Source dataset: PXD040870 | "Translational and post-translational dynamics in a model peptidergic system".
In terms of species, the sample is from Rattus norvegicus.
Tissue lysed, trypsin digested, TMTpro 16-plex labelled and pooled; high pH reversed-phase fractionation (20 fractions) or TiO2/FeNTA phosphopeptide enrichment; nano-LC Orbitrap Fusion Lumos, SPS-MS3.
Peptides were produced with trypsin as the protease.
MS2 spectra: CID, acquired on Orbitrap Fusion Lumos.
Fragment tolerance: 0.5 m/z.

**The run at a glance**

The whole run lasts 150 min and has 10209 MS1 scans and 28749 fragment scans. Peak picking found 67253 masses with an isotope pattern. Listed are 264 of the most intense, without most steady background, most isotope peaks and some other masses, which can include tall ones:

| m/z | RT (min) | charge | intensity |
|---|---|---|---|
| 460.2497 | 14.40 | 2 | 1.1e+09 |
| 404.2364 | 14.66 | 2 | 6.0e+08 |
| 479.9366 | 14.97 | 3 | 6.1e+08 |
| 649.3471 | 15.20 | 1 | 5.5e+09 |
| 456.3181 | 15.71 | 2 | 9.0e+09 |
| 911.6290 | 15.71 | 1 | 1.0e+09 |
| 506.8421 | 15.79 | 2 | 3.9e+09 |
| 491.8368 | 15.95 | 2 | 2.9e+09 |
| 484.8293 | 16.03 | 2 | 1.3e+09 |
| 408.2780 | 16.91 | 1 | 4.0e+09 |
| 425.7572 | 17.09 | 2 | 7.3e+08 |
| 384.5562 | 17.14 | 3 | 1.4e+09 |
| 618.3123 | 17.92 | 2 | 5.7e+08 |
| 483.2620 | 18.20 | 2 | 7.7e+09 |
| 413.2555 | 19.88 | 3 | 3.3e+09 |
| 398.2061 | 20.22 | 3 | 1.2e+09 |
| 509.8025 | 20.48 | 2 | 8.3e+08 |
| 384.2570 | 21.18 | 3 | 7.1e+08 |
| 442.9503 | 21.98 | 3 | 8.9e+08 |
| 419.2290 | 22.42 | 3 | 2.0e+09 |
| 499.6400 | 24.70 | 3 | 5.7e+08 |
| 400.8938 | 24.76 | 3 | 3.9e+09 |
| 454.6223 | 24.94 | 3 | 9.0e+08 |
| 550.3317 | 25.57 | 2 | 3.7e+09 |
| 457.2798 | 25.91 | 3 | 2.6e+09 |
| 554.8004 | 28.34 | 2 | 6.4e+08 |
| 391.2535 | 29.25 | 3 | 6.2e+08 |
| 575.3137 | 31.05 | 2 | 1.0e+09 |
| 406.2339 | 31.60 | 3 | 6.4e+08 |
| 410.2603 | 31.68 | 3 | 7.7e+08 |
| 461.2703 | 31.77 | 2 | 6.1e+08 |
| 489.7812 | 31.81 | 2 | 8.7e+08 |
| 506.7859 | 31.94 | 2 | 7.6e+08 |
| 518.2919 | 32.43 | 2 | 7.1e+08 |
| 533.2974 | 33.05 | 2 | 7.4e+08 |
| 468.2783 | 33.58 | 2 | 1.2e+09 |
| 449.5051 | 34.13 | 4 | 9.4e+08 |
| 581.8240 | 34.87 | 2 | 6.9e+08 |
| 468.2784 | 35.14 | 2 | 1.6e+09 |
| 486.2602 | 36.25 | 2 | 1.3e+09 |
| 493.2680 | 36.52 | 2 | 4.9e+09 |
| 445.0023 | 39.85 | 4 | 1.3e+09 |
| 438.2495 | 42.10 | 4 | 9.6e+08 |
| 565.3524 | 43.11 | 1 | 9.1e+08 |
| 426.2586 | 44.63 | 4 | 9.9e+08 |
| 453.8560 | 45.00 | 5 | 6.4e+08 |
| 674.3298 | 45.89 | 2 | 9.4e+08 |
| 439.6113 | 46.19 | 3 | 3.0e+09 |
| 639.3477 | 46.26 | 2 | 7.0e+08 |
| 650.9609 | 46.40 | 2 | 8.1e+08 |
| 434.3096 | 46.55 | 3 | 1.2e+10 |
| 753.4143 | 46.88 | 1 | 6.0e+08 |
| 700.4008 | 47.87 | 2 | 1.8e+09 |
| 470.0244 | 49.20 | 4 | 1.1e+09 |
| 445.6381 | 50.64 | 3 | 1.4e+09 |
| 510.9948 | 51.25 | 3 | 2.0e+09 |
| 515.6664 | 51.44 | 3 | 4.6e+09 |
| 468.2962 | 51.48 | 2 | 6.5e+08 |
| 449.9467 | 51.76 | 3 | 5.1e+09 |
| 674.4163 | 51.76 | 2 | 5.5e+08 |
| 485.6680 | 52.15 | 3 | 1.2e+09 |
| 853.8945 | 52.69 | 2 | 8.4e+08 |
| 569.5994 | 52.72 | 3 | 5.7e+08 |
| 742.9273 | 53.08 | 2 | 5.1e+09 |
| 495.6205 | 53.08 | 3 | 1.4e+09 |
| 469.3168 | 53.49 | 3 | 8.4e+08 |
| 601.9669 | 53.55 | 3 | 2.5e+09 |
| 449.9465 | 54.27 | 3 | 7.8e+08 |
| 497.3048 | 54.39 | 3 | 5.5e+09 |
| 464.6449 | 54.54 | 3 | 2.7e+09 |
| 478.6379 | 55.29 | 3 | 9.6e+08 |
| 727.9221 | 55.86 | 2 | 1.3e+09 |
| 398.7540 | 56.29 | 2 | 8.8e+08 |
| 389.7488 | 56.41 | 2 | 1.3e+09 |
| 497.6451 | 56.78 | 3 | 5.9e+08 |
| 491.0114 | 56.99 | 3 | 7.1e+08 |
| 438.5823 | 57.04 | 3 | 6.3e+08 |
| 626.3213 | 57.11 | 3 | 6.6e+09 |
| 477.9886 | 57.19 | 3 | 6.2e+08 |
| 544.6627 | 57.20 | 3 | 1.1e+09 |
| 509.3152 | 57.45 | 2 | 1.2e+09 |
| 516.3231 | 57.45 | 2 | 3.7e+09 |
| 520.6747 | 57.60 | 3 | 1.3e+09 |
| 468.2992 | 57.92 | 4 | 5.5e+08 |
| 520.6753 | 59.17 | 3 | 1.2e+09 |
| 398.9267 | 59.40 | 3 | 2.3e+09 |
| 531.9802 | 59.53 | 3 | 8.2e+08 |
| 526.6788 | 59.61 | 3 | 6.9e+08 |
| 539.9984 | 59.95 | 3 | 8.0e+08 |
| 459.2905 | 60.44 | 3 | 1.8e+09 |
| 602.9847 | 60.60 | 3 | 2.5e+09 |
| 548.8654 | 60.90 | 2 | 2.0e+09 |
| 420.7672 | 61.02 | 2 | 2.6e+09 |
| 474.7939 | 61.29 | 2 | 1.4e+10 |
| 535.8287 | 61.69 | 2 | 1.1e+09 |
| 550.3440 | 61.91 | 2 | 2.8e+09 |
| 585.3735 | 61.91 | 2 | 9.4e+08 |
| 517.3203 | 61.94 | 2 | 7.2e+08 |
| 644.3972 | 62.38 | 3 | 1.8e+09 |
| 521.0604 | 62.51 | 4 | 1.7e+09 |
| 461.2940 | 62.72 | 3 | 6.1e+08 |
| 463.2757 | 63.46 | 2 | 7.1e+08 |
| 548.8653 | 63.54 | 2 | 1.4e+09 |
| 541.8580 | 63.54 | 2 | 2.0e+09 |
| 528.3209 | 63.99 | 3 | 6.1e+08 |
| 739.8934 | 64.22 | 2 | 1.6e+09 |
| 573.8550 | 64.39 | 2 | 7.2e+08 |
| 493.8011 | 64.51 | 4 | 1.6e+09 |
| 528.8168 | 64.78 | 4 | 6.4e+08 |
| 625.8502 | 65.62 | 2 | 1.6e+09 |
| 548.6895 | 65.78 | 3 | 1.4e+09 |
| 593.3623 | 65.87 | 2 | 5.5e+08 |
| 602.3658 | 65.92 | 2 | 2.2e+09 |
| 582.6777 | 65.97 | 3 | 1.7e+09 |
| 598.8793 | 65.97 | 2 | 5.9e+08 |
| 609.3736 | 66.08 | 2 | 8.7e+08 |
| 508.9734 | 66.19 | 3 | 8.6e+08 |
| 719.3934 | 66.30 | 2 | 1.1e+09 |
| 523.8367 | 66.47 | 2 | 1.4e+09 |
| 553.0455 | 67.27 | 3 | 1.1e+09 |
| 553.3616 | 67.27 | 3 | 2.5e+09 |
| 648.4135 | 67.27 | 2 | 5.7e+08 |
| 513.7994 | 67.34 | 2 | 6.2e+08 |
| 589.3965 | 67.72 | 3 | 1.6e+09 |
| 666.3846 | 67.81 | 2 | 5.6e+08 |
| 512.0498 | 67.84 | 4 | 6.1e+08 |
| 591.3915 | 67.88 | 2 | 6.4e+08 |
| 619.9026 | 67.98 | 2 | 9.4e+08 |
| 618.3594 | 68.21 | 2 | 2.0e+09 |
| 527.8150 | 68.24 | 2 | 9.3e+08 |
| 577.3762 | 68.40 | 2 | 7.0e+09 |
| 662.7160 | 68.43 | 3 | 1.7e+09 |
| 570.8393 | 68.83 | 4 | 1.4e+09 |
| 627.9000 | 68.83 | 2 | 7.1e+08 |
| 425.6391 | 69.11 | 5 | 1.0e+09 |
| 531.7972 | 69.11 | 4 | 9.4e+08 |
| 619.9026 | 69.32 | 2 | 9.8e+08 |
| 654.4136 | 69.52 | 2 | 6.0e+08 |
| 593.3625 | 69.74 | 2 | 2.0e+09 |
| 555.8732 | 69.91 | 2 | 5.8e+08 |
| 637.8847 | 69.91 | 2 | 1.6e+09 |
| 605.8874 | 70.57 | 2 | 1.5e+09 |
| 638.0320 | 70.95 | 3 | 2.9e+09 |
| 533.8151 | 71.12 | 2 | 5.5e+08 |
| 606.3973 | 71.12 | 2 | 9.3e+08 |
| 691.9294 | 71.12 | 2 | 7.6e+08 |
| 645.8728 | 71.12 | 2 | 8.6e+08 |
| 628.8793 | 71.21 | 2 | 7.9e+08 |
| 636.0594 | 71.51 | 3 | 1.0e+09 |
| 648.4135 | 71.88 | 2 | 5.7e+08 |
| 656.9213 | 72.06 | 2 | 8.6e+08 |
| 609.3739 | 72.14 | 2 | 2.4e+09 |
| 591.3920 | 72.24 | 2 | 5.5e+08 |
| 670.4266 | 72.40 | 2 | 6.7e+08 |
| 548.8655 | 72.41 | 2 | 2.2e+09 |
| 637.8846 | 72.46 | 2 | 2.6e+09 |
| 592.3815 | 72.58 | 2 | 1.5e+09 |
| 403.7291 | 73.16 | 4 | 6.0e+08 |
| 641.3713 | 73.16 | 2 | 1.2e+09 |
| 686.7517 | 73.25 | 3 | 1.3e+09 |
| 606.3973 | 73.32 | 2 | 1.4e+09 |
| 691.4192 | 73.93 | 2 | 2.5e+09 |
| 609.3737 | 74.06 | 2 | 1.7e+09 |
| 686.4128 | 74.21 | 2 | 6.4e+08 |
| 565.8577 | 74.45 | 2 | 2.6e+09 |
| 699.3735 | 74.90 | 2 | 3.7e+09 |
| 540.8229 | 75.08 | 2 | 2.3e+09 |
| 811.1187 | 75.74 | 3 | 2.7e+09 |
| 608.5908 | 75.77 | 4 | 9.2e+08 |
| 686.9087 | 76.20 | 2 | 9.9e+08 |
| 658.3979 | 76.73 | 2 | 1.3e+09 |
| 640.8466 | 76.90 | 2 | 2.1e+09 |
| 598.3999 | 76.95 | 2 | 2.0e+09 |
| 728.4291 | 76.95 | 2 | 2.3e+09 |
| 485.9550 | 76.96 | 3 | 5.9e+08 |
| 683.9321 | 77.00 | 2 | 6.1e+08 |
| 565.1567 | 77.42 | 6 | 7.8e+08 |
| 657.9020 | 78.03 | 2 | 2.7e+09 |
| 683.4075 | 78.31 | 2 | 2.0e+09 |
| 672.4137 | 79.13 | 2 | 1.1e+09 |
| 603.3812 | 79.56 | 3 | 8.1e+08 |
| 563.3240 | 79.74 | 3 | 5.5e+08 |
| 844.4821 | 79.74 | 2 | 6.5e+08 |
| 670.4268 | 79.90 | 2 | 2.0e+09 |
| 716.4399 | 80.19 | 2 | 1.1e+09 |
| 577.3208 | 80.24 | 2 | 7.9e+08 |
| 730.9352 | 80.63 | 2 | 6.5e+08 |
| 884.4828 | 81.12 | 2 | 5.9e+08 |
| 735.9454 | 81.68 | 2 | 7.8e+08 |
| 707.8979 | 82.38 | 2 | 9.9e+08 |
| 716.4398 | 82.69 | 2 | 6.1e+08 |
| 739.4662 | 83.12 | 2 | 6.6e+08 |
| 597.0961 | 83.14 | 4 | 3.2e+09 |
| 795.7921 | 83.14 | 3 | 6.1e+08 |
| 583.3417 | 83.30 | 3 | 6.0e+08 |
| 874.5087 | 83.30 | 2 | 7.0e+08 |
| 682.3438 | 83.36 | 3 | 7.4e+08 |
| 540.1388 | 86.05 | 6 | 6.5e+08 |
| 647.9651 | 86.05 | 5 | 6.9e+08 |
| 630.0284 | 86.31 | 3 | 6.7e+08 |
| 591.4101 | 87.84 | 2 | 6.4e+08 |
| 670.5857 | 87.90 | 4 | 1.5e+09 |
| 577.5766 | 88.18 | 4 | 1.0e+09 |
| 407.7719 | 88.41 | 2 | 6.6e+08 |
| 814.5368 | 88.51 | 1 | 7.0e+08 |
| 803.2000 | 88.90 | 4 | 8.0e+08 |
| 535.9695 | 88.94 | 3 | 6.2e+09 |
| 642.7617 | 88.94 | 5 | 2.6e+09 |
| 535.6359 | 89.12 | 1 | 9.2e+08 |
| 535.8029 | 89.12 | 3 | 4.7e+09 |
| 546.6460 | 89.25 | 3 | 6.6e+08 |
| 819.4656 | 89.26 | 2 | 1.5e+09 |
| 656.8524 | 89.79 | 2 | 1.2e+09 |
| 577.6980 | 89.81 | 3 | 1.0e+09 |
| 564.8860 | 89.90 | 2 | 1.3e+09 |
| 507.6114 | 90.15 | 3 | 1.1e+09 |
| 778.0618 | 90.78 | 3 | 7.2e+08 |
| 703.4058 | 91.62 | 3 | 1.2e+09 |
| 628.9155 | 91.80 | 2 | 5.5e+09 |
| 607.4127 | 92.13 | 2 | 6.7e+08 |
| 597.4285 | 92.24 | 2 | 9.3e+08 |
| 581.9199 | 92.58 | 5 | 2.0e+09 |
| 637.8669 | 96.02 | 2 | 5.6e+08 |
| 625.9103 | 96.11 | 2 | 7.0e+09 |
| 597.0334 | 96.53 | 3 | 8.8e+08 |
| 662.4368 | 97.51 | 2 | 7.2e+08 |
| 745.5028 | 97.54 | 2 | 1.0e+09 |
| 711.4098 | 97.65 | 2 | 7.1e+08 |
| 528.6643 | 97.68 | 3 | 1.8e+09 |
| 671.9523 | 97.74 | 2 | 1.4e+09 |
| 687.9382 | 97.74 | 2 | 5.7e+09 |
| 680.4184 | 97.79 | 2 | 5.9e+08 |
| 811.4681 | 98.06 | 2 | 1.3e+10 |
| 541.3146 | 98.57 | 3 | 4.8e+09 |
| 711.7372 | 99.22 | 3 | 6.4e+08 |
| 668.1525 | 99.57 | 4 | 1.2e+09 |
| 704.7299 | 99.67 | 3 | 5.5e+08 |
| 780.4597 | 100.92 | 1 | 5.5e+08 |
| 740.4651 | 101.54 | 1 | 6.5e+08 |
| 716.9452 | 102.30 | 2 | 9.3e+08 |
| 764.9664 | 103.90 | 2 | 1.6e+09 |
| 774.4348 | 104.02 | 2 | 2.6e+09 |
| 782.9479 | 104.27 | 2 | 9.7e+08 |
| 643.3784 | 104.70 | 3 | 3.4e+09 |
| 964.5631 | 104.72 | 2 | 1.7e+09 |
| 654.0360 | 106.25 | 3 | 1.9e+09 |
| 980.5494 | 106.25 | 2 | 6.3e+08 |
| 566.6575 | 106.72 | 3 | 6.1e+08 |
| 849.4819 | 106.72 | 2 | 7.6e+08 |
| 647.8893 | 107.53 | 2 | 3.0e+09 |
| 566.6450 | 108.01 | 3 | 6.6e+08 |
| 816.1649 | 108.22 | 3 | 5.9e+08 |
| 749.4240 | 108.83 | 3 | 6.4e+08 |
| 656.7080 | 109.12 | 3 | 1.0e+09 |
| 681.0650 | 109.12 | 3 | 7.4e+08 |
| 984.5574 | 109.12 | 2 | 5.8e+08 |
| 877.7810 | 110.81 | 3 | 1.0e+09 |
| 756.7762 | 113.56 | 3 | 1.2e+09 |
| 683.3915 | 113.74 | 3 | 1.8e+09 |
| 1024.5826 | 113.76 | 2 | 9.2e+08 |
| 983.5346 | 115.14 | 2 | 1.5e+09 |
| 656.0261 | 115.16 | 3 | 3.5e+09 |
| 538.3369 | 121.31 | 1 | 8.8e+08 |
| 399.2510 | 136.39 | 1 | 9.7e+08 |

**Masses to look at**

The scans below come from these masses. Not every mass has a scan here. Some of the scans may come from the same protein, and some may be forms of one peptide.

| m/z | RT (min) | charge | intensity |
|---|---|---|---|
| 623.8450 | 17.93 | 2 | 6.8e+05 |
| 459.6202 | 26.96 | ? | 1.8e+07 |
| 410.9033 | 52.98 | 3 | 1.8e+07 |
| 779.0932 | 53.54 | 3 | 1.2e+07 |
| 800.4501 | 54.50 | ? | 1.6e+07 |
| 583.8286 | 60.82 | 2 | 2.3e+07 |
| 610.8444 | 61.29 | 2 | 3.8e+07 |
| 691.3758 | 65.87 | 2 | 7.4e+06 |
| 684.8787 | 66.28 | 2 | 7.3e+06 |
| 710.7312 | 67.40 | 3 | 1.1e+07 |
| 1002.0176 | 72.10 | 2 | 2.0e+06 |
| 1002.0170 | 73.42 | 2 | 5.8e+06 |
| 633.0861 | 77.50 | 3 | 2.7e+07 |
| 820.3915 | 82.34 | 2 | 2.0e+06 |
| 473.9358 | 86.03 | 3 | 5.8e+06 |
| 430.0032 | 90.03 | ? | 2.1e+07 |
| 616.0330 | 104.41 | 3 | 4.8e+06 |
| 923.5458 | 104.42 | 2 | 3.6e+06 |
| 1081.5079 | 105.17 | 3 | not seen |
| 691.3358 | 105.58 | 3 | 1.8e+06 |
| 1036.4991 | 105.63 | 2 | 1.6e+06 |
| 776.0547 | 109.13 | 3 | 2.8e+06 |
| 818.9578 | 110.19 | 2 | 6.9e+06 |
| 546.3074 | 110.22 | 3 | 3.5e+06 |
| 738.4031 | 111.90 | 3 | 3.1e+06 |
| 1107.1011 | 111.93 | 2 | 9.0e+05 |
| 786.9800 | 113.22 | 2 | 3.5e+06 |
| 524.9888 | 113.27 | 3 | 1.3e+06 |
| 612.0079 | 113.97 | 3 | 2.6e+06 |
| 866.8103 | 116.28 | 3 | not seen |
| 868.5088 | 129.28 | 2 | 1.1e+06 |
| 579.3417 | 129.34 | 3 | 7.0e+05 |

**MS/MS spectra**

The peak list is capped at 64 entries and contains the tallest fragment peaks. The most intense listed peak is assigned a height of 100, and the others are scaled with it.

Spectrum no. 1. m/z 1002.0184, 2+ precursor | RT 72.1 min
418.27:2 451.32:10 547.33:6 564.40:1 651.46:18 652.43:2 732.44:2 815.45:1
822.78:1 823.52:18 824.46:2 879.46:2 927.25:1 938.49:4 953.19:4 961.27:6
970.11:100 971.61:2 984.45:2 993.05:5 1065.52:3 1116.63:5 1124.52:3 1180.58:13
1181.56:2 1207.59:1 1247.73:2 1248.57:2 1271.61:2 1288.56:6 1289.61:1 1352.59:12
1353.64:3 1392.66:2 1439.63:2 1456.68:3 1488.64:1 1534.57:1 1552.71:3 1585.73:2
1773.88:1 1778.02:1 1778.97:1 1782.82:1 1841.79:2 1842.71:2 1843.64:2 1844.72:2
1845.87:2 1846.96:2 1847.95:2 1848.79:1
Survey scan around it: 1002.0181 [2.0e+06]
Sequence: [TMTpro]-LEGQM[Oxidation]GEDGN[Deamidated]SIK[TMTpro] 0.98
Protein: Neural cell adhesion molecule 1 (Ncam1, P13596)
Peaks accounted for:
m/z 651.46: y3
m/z 823.52: y5
m/z 1180.58: b8
m/z 1352.59: b10
m/z 451.32: y1
m/z 993.05: p-H2O++
m/z 938.49: y6
m/z 1065.52: b7
m/z 1456.68: y11
m/z 1124.52: y8
m/z 1552.71: b12
m/z 1353.64: b10 13C
m/z 1181.56: b8 13C
m/z 732.44: b4
m/z 418.27: b1
m/z 824.46: y5 13C
m/z 652.43: y3 13C
m/z 879.46: b5
m/z 564.40: y2

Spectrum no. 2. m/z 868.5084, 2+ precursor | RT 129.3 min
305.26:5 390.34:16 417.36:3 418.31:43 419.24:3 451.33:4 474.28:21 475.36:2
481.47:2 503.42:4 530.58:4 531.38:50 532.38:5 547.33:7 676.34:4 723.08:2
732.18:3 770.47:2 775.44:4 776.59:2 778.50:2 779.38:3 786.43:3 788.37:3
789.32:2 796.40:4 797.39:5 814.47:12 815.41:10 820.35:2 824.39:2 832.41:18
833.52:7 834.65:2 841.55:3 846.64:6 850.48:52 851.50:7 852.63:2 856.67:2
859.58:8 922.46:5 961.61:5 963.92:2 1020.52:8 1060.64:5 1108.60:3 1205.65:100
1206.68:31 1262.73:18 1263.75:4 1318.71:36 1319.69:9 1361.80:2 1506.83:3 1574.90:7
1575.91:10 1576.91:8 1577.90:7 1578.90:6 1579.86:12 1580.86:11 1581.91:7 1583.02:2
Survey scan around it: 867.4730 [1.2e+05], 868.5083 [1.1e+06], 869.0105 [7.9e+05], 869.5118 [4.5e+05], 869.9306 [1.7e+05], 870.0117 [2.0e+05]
Sequence: [TMTpro]-IIPWFVSDVTVR 0.99
Protein: Damage-control phosphatase ARMT1 (Armt1, Q6AYT5)
Peaks accounted for:
m/z 1205.65: y10
m/z 531.38: b2
m/z 418.31: b1
m/z 1318.71: y11
m/z 1206.68: y10 13C
m/z 474.28: y4
m/z 1262.73: b8
m/z 390.34: a1
m/z 814.47: b4
m/z 1319.69: y11 13C
m/z 859.58: p-H2O++
m/z 961.61: b5
m/z 532.38: b2 13C
m/z 922.46: y8
m/z 1060.64: b6
m/z 1263.75: b8 13C
m/z 676.34: y6
m/z 775.44: y7
m/z 503.42: a2
m/z 796.40: b4-H2O
m/z 419.24: b1 13C
m/z 1108.60: y9
m/z 786.43: a4
m/z 475.36: y4 13C
m/z 1361.80: b9
m/z 776.59: y7 13C

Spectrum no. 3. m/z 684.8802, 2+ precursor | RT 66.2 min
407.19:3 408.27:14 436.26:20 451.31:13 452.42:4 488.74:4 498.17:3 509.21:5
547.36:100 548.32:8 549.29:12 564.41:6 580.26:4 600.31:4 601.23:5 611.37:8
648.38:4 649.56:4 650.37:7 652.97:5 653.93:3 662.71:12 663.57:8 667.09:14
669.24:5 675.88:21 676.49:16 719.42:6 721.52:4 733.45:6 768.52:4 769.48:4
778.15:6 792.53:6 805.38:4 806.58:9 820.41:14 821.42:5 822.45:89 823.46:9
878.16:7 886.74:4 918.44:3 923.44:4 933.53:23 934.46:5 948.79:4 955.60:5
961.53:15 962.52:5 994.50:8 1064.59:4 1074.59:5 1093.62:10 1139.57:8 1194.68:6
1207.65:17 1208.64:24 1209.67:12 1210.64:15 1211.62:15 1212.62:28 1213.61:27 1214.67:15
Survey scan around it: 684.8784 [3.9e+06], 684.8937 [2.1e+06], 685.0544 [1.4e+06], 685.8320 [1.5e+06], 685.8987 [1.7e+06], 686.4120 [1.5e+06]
Sequence: [TMTpro]-MLTGDTAVTR 0.99
Protein: P-type phospholipid transporter (Abca1, A0A8I5ZLK5)
Peaks accounted for:
m/z 547.36: y5
m/z 822.45: b5
m/z 933.53: y9
m/z 675.88: p-H2O++
m/z 436.26: b1
m/z 408.27: a1
m/z 820.41: y8
m/z 549.29: b2
m/z 1093.62: b8
m/z 823.46: b5 13C
m/z 548.32: y5 13C
m/z 994.50: b7
m/z 650.37: b3
m/z 719.42: y7
m/z 1194.68: b9
m/z 934.46: y9 13C
m/z 821.42: y8 13C
m/z 923.44: b6

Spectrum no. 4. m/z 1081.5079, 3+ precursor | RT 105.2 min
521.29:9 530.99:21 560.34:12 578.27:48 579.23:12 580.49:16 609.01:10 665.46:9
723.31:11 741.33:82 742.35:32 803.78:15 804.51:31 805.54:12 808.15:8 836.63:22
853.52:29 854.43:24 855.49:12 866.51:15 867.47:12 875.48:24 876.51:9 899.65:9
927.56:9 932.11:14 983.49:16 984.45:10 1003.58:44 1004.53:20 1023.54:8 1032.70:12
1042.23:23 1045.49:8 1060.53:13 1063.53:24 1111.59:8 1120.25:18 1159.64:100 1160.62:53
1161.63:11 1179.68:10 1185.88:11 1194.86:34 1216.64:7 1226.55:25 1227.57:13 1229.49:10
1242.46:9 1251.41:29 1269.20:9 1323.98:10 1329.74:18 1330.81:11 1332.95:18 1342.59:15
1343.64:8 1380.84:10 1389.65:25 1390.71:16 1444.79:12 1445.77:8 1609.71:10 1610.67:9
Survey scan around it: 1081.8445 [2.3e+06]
Sequence: [TMTpro]-AALDEAQGVGLDSTGYYDQEIYGGSDSR with an M+1 precursor 0.80; or something unlisted 0.20
Protein: Splicing factor 3B subunit 1 (Sf3b1, G3V7T6), if the peptide is right
Peaks accounted for:
m/z 1159.64: b9
m/z 741.33: y7
m/z 1160.62: b9 13C
m/z 578.27: y6
m/z 1003.58: b7
m/z 1194.86: b20++
m/z 742.35: y7 13C
m/z 804.51: b5
m/z 1251.41: b21++
m/z 1226.55: y11
m/z 1389.65: y12
m/z 875.48: b6
m/z 854.43: y8
m/z 1042.23: y19++
m/z 836.63: b15-H2O++
m/z 1004.53: b7 13C
m/z 1120.25: y21++
m/z 1329.74: b11
m/z 983.49: y9
m/z 1390.71: y12 13C
m/z 1227.57: y11 13C
m/z 1060.53: b8
m/z 855.49: y8 13C
m/z 560.34: b3 or y6-H2O
m/z 579.23: y6 13C
m/z 1444.79: b12
m/z 723.31: y7-H2O
m/z 1330.81: b11 13C
m/z 1609.71: y14
m/z 1380.84: b24-H2O++
m/z 984.45: y9 13C
m/z 521.29: y5
m/z 876.51: b6 13C
m/z 1610.67: y14 13C
m/z 899.65: y16++
m/z 808.15: b14-H2O++
m/z 1445.77: b12 13C
m/z 1111.59: y10
m/z 1216.64: b10

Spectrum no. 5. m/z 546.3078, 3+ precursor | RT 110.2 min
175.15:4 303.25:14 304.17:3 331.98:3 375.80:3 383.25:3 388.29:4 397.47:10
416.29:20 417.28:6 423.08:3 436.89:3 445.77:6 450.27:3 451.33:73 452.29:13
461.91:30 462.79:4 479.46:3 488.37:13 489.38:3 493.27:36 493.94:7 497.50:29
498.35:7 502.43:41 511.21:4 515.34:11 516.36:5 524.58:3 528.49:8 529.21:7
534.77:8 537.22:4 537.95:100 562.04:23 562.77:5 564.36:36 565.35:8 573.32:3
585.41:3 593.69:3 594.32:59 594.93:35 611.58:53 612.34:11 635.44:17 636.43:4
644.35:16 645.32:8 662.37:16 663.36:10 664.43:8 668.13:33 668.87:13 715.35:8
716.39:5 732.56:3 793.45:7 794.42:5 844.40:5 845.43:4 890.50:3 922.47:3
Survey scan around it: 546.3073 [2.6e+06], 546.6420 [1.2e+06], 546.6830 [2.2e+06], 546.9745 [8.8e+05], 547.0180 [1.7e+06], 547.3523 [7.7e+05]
Sequence: [TMTpro]-FPLMEAEVLQR 0.90
Protein: Kelch-like protein 22 (Klhl22, D3ZZC3)
Peaks accounted for:
m/z 611.58: b8++
m/z 668.13: b9++
m/z 461.91: b5++
m/z 497.50: b6++
m/z 562.04: b7++
m/z 416.29: y3
m/z 662.37: b3
m/z 644.35: y5
m/z 303.25: y2
m/z 488.37: y8++ or b6-H2O++
m/z 515.34: y4
m/z 397.47: b4++
m/z 715.35: y6
m/z 645.32: y5 13C
m/z 793.45: b4
m/z 417.28: y3 13C
m/z 844.40: y7
m/z 516.36: y4 13C
m/z 716.39: y6 13C
m/z 175.15: y1
m/z 922.47: b5

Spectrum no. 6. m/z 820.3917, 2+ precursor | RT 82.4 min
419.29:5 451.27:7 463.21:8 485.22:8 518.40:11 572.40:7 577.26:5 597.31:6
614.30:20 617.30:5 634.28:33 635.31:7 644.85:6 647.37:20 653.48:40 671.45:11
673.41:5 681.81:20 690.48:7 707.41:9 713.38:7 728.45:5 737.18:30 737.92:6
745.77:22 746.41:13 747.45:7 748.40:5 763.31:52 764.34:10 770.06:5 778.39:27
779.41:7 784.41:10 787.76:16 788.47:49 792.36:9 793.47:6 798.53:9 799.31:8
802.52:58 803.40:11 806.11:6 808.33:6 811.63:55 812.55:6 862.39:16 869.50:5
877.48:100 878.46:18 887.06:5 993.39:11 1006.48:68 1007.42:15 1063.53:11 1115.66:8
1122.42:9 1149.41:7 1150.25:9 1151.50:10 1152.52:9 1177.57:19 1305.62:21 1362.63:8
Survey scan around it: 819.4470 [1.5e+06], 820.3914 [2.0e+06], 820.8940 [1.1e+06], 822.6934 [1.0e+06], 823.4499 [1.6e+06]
Sequence: [TMTpro]-NVEMVEGNQGQM 0.99
Protein: Hexokinase-1 (Hk1, P05708)
Peaks accounted for:
m/z 877.48: b5
m/z 1006.48: b6
m/z 811.63: p-H2O++
m/z 763.31: y7
m/z 634.28: y6
m/z 778.39: b4
m/z 1305.62: b9
m/z 647.37: b3
m/z 1177.57: b8
m/z 878.46: b5 13C
m/z 862.39: y8
m/z 1007.42: b6 13C
m/z 518.40: b2
m/z 993.39: y9
m/z 1063.53: b7
m/z 764.34: y7 13C
m/z 1122.42: y10
m/z 463.21: y4
m/z 1362.63: b10
m/z 635.31: y6 13C
m/z 779.41: b4 13C
m/z 577.26: y5
m/z 419.29: b1
m/z 617.30: y6-NH3

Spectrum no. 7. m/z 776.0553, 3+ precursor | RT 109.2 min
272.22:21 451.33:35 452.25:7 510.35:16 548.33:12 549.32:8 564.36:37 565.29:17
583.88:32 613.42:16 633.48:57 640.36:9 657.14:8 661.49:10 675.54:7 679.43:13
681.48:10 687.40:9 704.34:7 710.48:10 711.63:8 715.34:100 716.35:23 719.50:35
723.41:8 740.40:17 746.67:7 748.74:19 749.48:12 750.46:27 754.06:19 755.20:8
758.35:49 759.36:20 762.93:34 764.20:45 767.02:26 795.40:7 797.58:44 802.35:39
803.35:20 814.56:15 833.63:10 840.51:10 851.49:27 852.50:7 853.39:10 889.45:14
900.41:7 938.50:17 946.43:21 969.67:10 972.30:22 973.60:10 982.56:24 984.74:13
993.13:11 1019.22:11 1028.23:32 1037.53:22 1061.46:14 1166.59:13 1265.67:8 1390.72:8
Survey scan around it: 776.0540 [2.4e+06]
Sequence: [TMTpro]-NLFATWEVDGSSPSC[Carbamidomethyl]VPR 0.99
Protein: Phosphofurin acidic cluster sorting protein 2 (Pacs2, D3ZJG4)
Peaks accounted for:
m/z 715.34: y6
m/z 633.48: b8++
m/z 797.58: b12-H2O++
m/z 802.35: y7
m/z 719.50: b10++
m/z 762.93: b11++
m/z 583.88: b7++
m/z 1028.23: b16++
m/z 851.49: b5
m/z 750.46: b4
m/z 716.35: y6 13C
m/z 1037.53: b6
m/z 272.22: y2
m/z 946.43: y9
m/z 803.35: y7 13C
m/z 754.06: b11-H2O++
m/z 889.45: y8
m/z 1061.46: y10
m/z 1166.59: b7
m/z 679.43: b3
m/z 1019.22: b16-H2O++
m/z 710.48: b10-H2O++
m/z 969.67: b15-H2O++
m/z 661.49: b3-H2O
m/z 1265.67: b8
m/z 852.50: b5 13C

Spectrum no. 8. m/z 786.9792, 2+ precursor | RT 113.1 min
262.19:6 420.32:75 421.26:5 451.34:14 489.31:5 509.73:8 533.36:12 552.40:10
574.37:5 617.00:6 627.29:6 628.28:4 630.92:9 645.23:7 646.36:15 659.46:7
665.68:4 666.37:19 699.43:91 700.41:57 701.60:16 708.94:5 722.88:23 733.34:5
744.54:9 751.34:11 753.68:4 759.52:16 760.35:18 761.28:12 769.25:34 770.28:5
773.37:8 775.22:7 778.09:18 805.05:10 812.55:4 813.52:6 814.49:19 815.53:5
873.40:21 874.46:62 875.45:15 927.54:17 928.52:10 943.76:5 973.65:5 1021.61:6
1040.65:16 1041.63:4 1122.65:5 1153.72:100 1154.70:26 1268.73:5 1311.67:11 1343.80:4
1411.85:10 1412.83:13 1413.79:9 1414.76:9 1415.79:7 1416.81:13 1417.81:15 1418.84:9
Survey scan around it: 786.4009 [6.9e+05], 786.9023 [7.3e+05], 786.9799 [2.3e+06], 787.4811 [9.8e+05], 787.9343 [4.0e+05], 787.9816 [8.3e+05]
Sequence: [TMTpro]-N[Deamidated]ILIDFTK[TMTpro] 0.99
Protein: Hexokinase-1 (Hk1, P05708) (or a close relative)
Peaks accounted for:
m/z 1153.72: y7
m/z 699.43: y3
m/z 420.32: b1
m/z 874.46: b5
m/z 1154.70: y7 13C
m/z 814.49: y4
m/z 778.09: p-H2O++
m/z 927.54: y5
m/z 1040.65: y6
m/z 759.52: b4
m/z 875.45: b5 13C
m/z 646.36: b3
m/z 451.34: y1
m/z 533.36: b2
m/z 552.40: y2
m/z 928.52: y5 13C
m/z 1021.61: b6
m/z 421.26: b1 13C
m/z 1122.65: b7
m/z 815.53: y4 13C
m/z 1041.63: y6 13C

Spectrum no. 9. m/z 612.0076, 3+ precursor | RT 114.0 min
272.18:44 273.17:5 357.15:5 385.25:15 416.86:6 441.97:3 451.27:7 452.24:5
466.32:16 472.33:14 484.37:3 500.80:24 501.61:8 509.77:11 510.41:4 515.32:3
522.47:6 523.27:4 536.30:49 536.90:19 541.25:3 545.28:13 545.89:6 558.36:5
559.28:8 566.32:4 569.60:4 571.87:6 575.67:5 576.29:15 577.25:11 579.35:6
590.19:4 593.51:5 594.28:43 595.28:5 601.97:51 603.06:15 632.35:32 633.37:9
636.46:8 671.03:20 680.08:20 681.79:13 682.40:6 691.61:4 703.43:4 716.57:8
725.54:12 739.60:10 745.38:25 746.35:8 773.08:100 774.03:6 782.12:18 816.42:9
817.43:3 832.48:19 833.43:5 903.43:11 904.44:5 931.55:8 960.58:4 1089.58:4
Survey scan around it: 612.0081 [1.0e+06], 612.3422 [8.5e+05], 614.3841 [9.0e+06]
Sequence: [TMTpro]-LGDLEVSALC[Carbamidomethyl]SLPR 0.99
Protein: P-type phospholipid transporter (Abca1, A0A8I5ZLK5)
Peaks accounted for:
m/z 773.08: b12-H2O++
m/z 601.97: b9++
m/z 536.30: b8-H2O++
m/z 272.18: y2
m/z 632.35: y5
m/z 745.38: y6
m/z 500.80: b7-H2O++
m/z 832.48: b5
m/z 782.12: b12++
m/z 466.32: b6++
m/z 385.25: y3
m/z 472.33: y4
m/z 545.28: b8++
m/z 681.79: b10++
m/z 725.54: b11++
m/z 509.77: b7++
m/z 903.43: y8
m/z 633.37: y5 13C
m/z 816.42: y7
m/z 746.35: y6 13C
m/z 931.55: b6
m/z 904.44: y8 13C
m/z 833.43: b5 13C
m/z 703.43: b4
m/z 1089.58: b8
m/z 566.32: y10++
m/z 817.43: y7 13C

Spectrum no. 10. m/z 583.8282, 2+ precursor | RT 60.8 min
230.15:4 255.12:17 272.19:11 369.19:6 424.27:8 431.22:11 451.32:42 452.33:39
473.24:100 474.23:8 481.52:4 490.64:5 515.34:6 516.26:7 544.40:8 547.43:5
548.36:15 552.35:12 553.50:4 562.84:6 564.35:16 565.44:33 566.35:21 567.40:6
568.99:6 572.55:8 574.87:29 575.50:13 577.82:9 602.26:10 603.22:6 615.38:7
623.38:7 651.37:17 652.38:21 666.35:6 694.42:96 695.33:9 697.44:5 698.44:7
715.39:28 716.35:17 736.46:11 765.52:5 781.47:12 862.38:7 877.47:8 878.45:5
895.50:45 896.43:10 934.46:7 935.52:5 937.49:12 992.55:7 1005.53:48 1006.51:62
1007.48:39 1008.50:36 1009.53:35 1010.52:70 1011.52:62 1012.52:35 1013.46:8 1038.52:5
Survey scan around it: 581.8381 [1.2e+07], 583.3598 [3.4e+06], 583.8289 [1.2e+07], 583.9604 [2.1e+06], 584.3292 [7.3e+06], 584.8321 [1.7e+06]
Sequence: [TMTpro]-FLESNPR 0.99
Protein: Cystathionine gamma-lyase (Cth, P18757)
Peaks accounted for:
m/z 473.24: y4
m/z 694.42: b3
m/z 895.50: b5
m/z 565.44: b2
m/z 574.87: p-H2O++
m/z 715.39: y6
m/z 255.12: y2-NH3
m/z 716.35: y6 13C
m/z 548.36: b2-NH3
m/z 781.47: b4
m/z 272.19: y2
m/z 602.26: y5
m/z 896.43: b5 13C
m/z 695.33: b3 13C
m/z 877.47: b5-H2O
m/z 474.23: y4 13C
m/z 424.27: a1
m/z 992.55: b6
m/z 698.44: y6-NH3
m/z 369.19: y3-NH3
m/z 666.35: a3
m/z 547.43: b2-H2O
m/z 697.44: y6-H2O

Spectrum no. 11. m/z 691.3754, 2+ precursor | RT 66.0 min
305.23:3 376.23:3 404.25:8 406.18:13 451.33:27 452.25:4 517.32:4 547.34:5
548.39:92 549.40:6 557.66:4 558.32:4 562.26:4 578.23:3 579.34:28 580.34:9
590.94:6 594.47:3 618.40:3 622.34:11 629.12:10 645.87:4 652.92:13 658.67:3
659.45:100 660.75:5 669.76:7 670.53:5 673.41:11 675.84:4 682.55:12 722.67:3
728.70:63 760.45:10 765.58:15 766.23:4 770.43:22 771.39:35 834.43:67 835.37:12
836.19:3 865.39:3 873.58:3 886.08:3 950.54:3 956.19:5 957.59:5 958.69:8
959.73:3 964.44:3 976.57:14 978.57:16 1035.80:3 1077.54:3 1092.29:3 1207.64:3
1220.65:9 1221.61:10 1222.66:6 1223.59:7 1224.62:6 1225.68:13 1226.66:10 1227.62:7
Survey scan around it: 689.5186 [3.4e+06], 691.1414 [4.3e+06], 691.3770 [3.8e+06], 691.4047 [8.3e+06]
Sequence: [TMTpro]-VLTAATDAC[Carbamidomethyl]R 0.90
Protein: RPTOR independent companion of MTOR, complex 2 (Rictor, A0A8I5ZNG4)
Peaks accounted for:
m/z 978.57: y9
m/z 976.57: b7
m/z 406.18: y3
m/z 682.55: p-H2O++
m/z 622.34: y5
m/z 760.45: b5
m/z 404.25: b1
m/z 958.69: b7-H2O
m/z 517.32: b2
m/z 865.39: y8
m/z 618.40: b3
m/z 959.73: b7-H2O 13C
m/z 376.23: a1
m/z 1207.64: b9

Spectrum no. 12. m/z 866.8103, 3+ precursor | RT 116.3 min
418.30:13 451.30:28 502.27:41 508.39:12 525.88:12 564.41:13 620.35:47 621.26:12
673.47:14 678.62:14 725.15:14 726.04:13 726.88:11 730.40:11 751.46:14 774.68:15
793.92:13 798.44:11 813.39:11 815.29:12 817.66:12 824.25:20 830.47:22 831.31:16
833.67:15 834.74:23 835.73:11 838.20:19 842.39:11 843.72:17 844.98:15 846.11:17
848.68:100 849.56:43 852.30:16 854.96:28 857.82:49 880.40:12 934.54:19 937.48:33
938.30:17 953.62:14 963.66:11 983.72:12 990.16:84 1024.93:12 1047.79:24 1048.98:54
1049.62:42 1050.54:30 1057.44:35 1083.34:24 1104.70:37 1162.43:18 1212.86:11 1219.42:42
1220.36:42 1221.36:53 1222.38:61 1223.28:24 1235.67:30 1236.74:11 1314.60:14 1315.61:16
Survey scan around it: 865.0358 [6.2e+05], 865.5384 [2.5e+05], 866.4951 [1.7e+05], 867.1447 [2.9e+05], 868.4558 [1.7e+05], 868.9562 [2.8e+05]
Sequence: [TMTpro]-EAN[Deamidated]MEGIVTIMGLK[TMTpro]PETR 0.98
Protein: Neural cell adhesion molecule 1 (Ncam1, P13596)
Peaks accounted for:
m/z 990.16: y15++
m/z 1048.98: b14++
m/z 620.35: b3
m/z 502.27: y4
m/z 1104.70: y7
m/z 937.48: b6
m/z 1235.67: y8
m/z 1083.34: y17++
m/z 1047.79: y16++ or y6
m/z 934.54: y5
m/z 1162.43: b16++
m/z 938.30: b6 13C
m/z 751.46: b4
m/z 673.47: b10-H2O++
m/z 621.26: b3 13C
m/z 880.40: b5
m/z 1236.74: y8 13C
m/z 1212.86: b17++

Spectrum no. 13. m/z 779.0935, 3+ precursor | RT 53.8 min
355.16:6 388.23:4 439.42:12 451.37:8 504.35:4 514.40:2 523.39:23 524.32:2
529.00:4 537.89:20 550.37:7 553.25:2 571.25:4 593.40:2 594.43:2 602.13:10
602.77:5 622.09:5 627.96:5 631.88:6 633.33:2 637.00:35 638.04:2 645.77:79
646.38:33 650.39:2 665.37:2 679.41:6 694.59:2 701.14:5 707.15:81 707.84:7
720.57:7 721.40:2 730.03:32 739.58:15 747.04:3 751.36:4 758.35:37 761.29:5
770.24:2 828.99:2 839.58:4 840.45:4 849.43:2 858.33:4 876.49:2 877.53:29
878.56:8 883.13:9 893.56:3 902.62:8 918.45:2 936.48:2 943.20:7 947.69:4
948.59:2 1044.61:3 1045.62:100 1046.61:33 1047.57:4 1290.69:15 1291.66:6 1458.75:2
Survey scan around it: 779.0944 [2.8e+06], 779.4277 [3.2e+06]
Sequence: SEPQESEAK[TMTpro]PAPTEVK[TMTpro] 0.99
Protein: Neural cell adhesion molecule 1 (Ncam1, P13596)
Peaks accounted for:
m/z 1045.62: y7
m/z 707.15: y14+++
m/z 645.77: b9++
m/z 637.00: b9-H2O++
m/z 1046.61: y7 13C
m/z 730.03: b11++
m/z 877.53: y5
m/z 523.39: y7++
m/z 739.58: y8++
m/z 1290.69: b9
m/z 439.42: y5++
m/z 883.13: y11++
m/z 451.37: y1
m/z 878.56: y5 13C
m/z 550.37: y2
m/z 943.20: b15++
m/z 1291.66: b9 13C
m/z 679.41: y3
m/z 858.33: b8
m/z 947.69: y12++
m/z 571.25: b5
m/z 839.58: y10++
m/z 893.56: b14++
m/z 770.24: b7-NH3
m/z 694.59: b10++
m/z 553.25: b5-H2O
m/z 1458.75: b11

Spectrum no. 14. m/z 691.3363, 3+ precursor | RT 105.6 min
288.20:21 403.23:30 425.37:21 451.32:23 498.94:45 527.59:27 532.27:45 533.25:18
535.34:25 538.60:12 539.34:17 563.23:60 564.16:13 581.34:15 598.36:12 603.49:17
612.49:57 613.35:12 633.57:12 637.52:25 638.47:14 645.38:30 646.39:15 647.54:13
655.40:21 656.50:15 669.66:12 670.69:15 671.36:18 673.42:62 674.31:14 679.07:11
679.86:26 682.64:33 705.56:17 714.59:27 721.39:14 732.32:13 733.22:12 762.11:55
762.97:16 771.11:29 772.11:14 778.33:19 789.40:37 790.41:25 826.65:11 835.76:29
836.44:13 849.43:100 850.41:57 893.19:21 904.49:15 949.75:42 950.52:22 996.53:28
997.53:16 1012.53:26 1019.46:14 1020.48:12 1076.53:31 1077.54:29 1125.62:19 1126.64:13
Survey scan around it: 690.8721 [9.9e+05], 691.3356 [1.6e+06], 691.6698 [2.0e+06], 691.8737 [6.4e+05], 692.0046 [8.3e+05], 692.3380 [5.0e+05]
Sequence: [TMTpro]-TEWGAFGDDGSLEDIR 0.99
Protein: Hexokinase-1 (Hk1, P05708)
Peaks accounted for:
m/z 849.43: b5
m/z 612.49: y11++
m/z 850.41: b5 13C
m/z 762.11: b12-H2O++
m/z 498.94: b6++
m/z 532.27: y4
m/z 949.75: b15++
m/z 789.40: y7
m/z 1076.53: y10
m/z 403.23: y3
m/z 645.38: y5
m/z 771.11: b12++
m/z 996.53: b6
m/z 714.59: b11++
m/z 535.34: b2
m/z 288.20: y2
m/z 893.19: b14++
m/z 778.33: b4
m/z 533.25: y4 13C
m/z 997.53: b6 13C
m/z 646.39: y5 13C
m/z 904.49: y8
m/z 721.39: b3
m/z 1019.46: y9
m/z 732.32: y6

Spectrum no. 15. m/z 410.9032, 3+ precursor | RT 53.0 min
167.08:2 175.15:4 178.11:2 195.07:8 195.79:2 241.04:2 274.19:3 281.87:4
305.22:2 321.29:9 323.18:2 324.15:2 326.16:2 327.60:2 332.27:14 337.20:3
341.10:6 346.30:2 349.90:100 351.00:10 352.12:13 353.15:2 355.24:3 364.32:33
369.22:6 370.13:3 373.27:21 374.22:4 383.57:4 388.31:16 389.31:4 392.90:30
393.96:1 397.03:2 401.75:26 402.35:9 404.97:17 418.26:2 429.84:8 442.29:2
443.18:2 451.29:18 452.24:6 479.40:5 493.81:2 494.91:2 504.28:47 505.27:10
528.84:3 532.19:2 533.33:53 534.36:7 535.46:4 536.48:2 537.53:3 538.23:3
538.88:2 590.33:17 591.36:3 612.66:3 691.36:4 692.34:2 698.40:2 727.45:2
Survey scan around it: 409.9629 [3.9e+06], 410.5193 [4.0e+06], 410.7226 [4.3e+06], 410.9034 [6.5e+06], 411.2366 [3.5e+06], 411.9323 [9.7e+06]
Sequence: [TMTpro]-LDGHMVVR 0.99
Protein: Neural cell adhesion molecule 1 (Ncam1, P13596)
Peaks accounted for:
m/z 349.90: y6++
m/z 533.33: b2
m/z 504.28: y4
m/z 364.32: b4++
m/z 373.27: y3
m/z 404.97: p-H2O+++
m/z 590.33: b3
m/z 321.29: y5++
m/z 429.84: b5++
m/z 534.36: b2 13C
m/z 479.40: b6++
m/z 374.22: y3 13C
m/z 175.15: y1
m/z 591.36: b3 13C
m/z 528.84: b7++
m/z 274.19: y2

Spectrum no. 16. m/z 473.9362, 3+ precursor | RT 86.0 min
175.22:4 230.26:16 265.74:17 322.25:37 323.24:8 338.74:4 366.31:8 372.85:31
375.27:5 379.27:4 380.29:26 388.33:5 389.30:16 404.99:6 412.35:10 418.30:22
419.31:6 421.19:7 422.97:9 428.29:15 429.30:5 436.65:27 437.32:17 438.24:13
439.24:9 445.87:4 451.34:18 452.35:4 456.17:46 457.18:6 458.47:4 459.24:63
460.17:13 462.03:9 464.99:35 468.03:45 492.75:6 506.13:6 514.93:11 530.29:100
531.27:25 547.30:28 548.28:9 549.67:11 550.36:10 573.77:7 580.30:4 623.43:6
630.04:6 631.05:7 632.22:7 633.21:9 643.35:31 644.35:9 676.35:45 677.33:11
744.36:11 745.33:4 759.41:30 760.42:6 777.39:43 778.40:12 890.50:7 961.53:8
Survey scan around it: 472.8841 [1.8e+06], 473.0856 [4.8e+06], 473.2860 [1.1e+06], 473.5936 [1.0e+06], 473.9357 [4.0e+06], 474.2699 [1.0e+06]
Sequence: [TMTpro]-IEETLAHFR 0.99
Protein: Hexokinase-1 (Hk1, P05708)
Peaks accounted for:
m/z 530.29: y4
m/z 459.24: y3
m/z 676.35: b3
m/z 468.03: p-H2O+++
m/z 777.39: b4
m/z 322.25: y2 or y5++
m/z 643.35: y5
m/z 372.85: y6++
m/z 759.41: b4-H2O
m/z 547.30: b2
m/z 380.29: b4-H2O++
m/z 531.27: y4 13C
m/z 418.30: b1
m/z 437.32: y7++
m/z 265.74: y4++
m/z 230.26: y3++
m/z 389.30: b4++
m/z 428.29: y7-H2O++
m/z 460.17: y3 13C
m/z 778.40: b4 13C
m/z 744.36: y6
m/z 549.67: b7++
m/z 677.33: b3 13C
m/z 644.35: y5 13C
m/z 548.28: b2 13C
m/z 961.53: b6
m/z 890.50: b5
m/z 760.42: b4-H2O 13C
m/z 623.43: b8++
m/z 419.31: b1 13C
m/z 492.75: y8-H2O++
m/z 445.87: b5++
m/z 745.33: y6 13C
m/z 175.22: y1

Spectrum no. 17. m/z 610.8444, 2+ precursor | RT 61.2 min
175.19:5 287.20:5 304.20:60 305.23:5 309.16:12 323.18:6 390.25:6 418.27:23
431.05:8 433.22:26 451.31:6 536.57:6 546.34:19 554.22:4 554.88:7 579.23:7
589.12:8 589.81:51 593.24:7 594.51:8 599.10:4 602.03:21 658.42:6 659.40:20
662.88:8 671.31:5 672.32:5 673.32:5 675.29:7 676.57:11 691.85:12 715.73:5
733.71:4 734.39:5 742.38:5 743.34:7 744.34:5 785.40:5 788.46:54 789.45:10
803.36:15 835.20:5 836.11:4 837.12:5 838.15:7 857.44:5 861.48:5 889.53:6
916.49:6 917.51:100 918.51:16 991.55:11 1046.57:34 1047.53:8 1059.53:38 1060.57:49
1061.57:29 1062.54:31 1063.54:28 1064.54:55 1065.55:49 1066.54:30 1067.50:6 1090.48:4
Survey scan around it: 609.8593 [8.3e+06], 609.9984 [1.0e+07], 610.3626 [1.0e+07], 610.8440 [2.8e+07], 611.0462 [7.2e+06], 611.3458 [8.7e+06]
Sequence: [TMTpro]-LQLEEER 0.80; or something unlisted 0.20
Peaks accounted for:
m/z 917.51: b5
m/z 304.20: y2
m/z 788.46: b4
m/z 1046.57: b6
m/z 433.22: y3
m/z 418.27: b1
m/z 602.03: p-H2O++
m/z 659.40: b3
m/z 546.34: b2
m/z 918.51: b5 13C
m/z 803.36: y6
m/z 789.45: b4 13C
m/z 1047.53: b6 13C
m/z 675.29: y5
m/z 889.53: a5
m/z 390.25: a1
m/z 175.19: y1
m/z 287.20: y2-NH3
m/z 785.40: y6-H2O

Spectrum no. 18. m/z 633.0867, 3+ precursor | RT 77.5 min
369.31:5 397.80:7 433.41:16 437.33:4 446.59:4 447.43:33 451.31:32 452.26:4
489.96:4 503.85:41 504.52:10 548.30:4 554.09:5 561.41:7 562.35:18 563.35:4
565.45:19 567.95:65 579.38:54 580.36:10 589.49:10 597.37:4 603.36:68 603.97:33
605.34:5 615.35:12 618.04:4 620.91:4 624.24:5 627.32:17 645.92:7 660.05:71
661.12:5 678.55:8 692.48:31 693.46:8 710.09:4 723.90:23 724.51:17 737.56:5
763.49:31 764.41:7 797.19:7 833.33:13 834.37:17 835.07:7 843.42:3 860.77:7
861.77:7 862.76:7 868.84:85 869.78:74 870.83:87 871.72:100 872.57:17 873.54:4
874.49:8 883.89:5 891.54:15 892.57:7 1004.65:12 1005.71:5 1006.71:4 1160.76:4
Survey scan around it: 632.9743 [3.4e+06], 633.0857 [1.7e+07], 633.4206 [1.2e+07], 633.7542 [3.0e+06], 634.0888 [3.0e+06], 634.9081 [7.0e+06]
Sequence: [TMTpro]-K[TMTpro]QLNLLQK[TMTpro] 0.98
Protein: Dynein axonemal heavy chain 5 (Dnah5, M0R8U1)
Peaks accounted for:
m/z 660.05: b6++
m/z 603.36: b5++
m/z 579.38: y2
m/z 451.31: y1
m/z 692.48: y3
m/z 723.90: b7++
m/z 562.35: y2-NH3
m/z 627.32: p-H2O+++
m/z 433.41: b2++ or y1-H2O
m/z 580.36: y2 13C
m/z 693.46: y3 13C
m/z 561.41: y2-H2O
m/z 369.31: b1++
m/z 737.56: b1
m/z 1160.76: y7
m/z 489.96: b3++
m/z 452.26: y1 13C
m/z 563.35: y2-NH3 13C

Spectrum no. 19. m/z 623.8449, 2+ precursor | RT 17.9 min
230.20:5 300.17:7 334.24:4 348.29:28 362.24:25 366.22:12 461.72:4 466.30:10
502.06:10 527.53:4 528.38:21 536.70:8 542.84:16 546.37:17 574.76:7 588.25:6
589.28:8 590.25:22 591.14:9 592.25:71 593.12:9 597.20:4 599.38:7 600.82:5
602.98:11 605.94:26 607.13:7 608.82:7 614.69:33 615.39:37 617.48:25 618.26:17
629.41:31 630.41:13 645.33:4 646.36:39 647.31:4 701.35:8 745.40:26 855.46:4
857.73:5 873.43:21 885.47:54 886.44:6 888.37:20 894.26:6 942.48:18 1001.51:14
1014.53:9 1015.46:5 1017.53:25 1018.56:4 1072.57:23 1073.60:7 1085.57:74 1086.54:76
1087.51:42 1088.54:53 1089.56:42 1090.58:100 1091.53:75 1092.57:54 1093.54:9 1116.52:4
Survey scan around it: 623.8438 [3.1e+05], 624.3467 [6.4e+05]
Sequence: [TMTpro]-GPSAQQQAR 0.99
Protein: Chromogranin-A (Chga, P10354)
Peaks accounted for:
m/z 885.47: y8
m/z 614.69: p-H2O++
m/z 745.40: b5
m/z 362.24: b1
m/z 617.48: b4
m/z 1072.57: b8
m/z 873.43: b6
m/z 528.38: b3-H2O
m/z 546.37: b3
m/z 1001.51: b7
m/z 589.28: a4
m/z 701.35: y6
m/z 1073.60: b8 13C
m/z 599.38: b4-H2O
m/z 886.44: y8 13C
m/z 855.46: b6-H2O
m/z 334.24: a1

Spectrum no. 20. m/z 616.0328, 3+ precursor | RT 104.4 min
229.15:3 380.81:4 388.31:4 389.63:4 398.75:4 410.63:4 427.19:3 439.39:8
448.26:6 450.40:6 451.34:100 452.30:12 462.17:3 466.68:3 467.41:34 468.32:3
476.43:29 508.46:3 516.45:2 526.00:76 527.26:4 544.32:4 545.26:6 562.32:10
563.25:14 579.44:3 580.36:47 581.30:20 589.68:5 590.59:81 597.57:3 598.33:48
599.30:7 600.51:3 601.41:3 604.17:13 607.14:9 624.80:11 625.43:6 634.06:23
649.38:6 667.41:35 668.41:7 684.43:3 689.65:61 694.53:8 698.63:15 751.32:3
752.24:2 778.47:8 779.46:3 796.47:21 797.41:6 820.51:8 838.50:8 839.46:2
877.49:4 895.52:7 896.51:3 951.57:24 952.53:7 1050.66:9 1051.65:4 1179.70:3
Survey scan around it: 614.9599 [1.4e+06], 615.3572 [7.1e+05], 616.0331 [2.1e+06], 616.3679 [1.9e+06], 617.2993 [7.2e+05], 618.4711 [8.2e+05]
Sequence: [TMTpro]-YILGSIVESEK[TMTpro] 0.99
Protein: Rho guanine nucleotide exchange factor 10 (Arhgef10, A6IWD5)
Peaks accounted for:
m/z 451.34: y1
m/z 590.59: b8++
m/z 526.00: b7++
m/z 689.65: b10-H2O++ or y10++
m/z 580.36: y2
m/z 667.41: y3
m/z 467.41: b6-H2O++
m/z 476.43: b6++
m/z 951.57: b6
m/z 634.06: b9++
m/z 796.47: y4
m/z 698.63: b10++
m/z 563.25: y2-NH3 or b2-H2O
m/z 452.30: y1 13C
m/z 562.32: y2-H2O
m/z 1050.66: b7
m/z 778.47: y4-H2O
m/z 838.50: b5
m/z 820.51: b5-H2O
m/z 694.53: b3
m/z 668.41: y3 13C
m/z 952.53: b6 13C
m/z 895.52: y5
m/z 448.26: y5++
m/z 649.38: y3-H2O
m/z 797.41: y4 13C
m/z 877.49: y5-H2O
m/z 398.75: y4++
m/z 1051.65: b7 13C
m/z 896.51: y5 13C
m/z 1179.70: b8
m/z 839.46: b5 13C

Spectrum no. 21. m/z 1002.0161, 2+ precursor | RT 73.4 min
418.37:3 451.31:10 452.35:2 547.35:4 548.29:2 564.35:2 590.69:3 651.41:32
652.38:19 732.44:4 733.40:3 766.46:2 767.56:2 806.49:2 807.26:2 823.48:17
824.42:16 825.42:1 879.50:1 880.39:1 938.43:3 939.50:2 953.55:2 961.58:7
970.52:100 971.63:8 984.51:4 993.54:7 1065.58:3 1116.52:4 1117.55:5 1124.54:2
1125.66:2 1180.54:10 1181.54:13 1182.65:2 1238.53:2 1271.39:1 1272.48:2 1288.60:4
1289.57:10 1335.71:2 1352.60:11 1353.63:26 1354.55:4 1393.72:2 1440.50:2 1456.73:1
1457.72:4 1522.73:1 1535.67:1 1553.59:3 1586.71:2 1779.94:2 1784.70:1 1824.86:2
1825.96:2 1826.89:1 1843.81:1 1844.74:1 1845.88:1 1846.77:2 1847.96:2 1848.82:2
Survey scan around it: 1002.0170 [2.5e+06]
Same precursor as scan 1. Recurring here: that scan's b7, b8, b10, y1, y3, y5, y6 and y8.
Sequence: [TMTpro]-LEGQM[Oxidation]GEDGN[Deamidated]SIK[TMTpro] 0.98
Protein: Neural cell adhesion molecule 1 (Ncam1, P13596)
Peaks accounted for:
m/z 651.41: y3
m/z 823.48: y5
m/z 1352.60: b10
m/z 451.31: y1
m/z 1180.54: b8
m/z 732.44: b4
m/z 418.37: b1
m/z 938.43: y6
m/z 1065.58: b7
m/z 939.50: y6 13C
m/z 1124.54: y8
m/z 452.35: y1 13C
m/z 766.46: y4
m/z 879.50: b5

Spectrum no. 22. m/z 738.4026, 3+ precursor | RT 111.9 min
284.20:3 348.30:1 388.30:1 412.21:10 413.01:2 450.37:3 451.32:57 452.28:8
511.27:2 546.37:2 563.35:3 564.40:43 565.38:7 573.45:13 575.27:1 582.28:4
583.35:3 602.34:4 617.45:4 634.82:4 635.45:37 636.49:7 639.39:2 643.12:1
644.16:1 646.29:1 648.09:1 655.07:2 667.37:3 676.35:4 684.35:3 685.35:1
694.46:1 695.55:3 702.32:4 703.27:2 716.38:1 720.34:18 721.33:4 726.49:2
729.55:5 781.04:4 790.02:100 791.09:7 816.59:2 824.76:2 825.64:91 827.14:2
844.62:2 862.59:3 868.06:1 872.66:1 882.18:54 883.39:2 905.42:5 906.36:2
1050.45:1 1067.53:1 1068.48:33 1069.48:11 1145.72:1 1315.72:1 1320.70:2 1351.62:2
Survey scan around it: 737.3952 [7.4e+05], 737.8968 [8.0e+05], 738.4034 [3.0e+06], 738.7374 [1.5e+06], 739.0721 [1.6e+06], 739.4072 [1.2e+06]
Sequence: [TMTpro]-PAEMGDYPWQVAIK[TMTpro] 0.99
Protein: Complement factor I (Cfi, Q9WUW3)
Peaks accounted for:
m/z 790.02: b11++
m/z 825.64: b12++
m/z 451.32: y1
m/z 882.18: b13++
m/z 564.40: y2
m/z 635.45: y3
m/z 1068.48: b7
m/z 573.45: y7++
m/z 1069.48: b7 13C
m/z 452.28: y1 13C
m/z 565.38: y2 13C
m/z 636.49: y3 13C
m/z 905.42: b6
m/z 676.35: b9++
m/z 617.45: y3-H2O
m/z 602.34: b3
m/z 781.04: b11-H2O++
m/z 862.59: y5
m/z 667.37: b9-H2O++
m/z 816.59: b12-H2O++
m/z 1351.62: b9
m/z 906.36: b6 13C
m/z 1145.72: y7

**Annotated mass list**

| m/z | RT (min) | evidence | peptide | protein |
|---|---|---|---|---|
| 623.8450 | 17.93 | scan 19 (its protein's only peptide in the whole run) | [TMTpro]-GPSAQQQAR | Chga (rests on one peptide) |
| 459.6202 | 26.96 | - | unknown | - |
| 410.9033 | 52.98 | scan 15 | [TMTpro]-LDGHMVVR | Ncam1 |
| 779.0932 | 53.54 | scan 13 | SEPQESEAK[TMTpro]PAPTEVK[TMTpro] | Ncam1 |
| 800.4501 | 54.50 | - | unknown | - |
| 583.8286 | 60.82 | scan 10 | [TMTpro]-FLESNPR | Cth |
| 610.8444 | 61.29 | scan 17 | [TMTpro]-LQLEEER (uncertain) | - |
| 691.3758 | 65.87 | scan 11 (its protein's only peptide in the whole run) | [TMTpro]-VLTAATDAC[Carbamidomethyl]R | Rictor (rests on one peptide) |
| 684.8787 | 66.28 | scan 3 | [TMTpro]-MLTGDTAVTR | Abca1 |
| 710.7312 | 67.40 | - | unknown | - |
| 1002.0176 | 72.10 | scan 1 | [TMTpro]-LEGQM[Oxidation]GEDGN[Deamidated]SIK[TMTpro] | Ncam1 |
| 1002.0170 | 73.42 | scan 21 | [TMTpro]-LEGQM[Oxidation]GEDGN[Deamidated]SIK[TMTpro] | Ncam1 |
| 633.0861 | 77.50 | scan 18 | [TMTpro]-K[TMTpro]QLNLLQK[TMTpro] | Dnah5 |
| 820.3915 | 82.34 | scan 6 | [TMTpro]-NVEMVEGNQGQM | Hk1 |
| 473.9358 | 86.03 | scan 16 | [TMTpro]-IEETLAHFR | Hk1 |
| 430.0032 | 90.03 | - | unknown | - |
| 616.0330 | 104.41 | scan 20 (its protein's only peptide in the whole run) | [TMTpro]-YILGSIVESEK[TMTpro] | Arhgef10 (rests on one peptide) |
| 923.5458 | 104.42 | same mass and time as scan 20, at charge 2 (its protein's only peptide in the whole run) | [TMTpro]-YILGSIVESEK[TMTpro] | Arhgef10 (rests on one peptide) |
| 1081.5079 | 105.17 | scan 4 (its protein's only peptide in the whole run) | [TMTpro]-AALDEAQGVGLDSTGYYDQEIYGGSDSR with an M+1 precursor (uncertain) | Sf3b1, if the peptide is right (rests on one peptide) |
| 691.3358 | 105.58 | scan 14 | [TMTpro]-TEWGAFGDDGSLEDIR | Hk1 |
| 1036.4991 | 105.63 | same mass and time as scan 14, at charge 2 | [TMTpro]-TEWGAFGDDGSLEDIR | Hk1 |
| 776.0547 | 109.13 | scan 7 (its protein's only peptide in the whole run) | [TMTpro]-NLFATWEVDGSSPSC[Carbamidomethyl]VPR | Pacs2 (rests on one peptide) |
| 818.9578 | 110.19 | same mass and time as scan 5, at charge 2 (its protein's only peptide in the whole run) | [TMTpro]-FPLMEAEVLQR | Klhl22 (rests on one peptide) |
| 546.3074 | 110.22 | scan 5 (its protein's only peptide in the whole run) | [TMTpro]-FPLMEAEVLQR | Klhl22 (rests on one peptide) |
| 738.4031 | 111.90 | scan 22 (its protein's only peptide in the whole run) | [TMTpro]-PAEMGDYPWQVAIK[TMTpro] | Cfi (rests on one peptide) |
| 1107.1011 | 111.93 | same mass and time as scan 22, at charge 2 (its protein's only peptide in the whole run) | [TMTpro]-PAEMGDYPWQVAIK[TMTpro] | Cfi (rests on one peptide) |
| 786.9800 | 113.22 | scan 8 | [TMTpro]-N[Deamidated]ILIDFTK[TMTpro] | Hk1 (or a close relative) |
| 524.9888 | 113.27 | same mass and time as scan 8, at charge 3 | [TMTpro]-N[Deamidated]ILIDFTK[TMTpro] | Hk1 (or a close relative) |
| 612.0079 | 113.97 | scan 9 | [TMTpro]-LGDLEVSALC[Carbamidomethyl]SLPR | Abca1 |
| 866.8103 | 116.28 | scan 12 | [TMTpro]-EAN[Deamidated]MEGIVTIMGLK[TMTpro]PETR | Ncam1 |
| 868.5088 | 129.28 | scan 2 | [TMTpro]-IIPWFVSDVTVR | Armt1 |
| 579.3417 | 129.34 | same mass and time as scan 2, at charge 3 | [TMTpro]-IIPWFVSDVTVR | Armt1 |

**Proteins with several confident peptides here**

- Scans 1, 12, 13, 15 and 21: 4 peptides of Neural cell adhesion molecule 1 (Ncam1, P13596). These scans cover residues 366-373, 565-582, 617-629 and 827-842 of its 858 residues.
- Scans 3 and 9: 2 peptides of P-type phospholipid transporter (Abca1, A0A8I5ZLK5). These scans cover residues 206-219 and 1960-1969 of its 2263 residues.
- Scans 6, 8, 14 and 16: 4 peptides of Hexokinase-1 (Hk1, P05708). These scans cover residues 259-274, 470-478, 692-703 and 756-763 of its 918 residues. 1 of the peptides could also come from a close relative.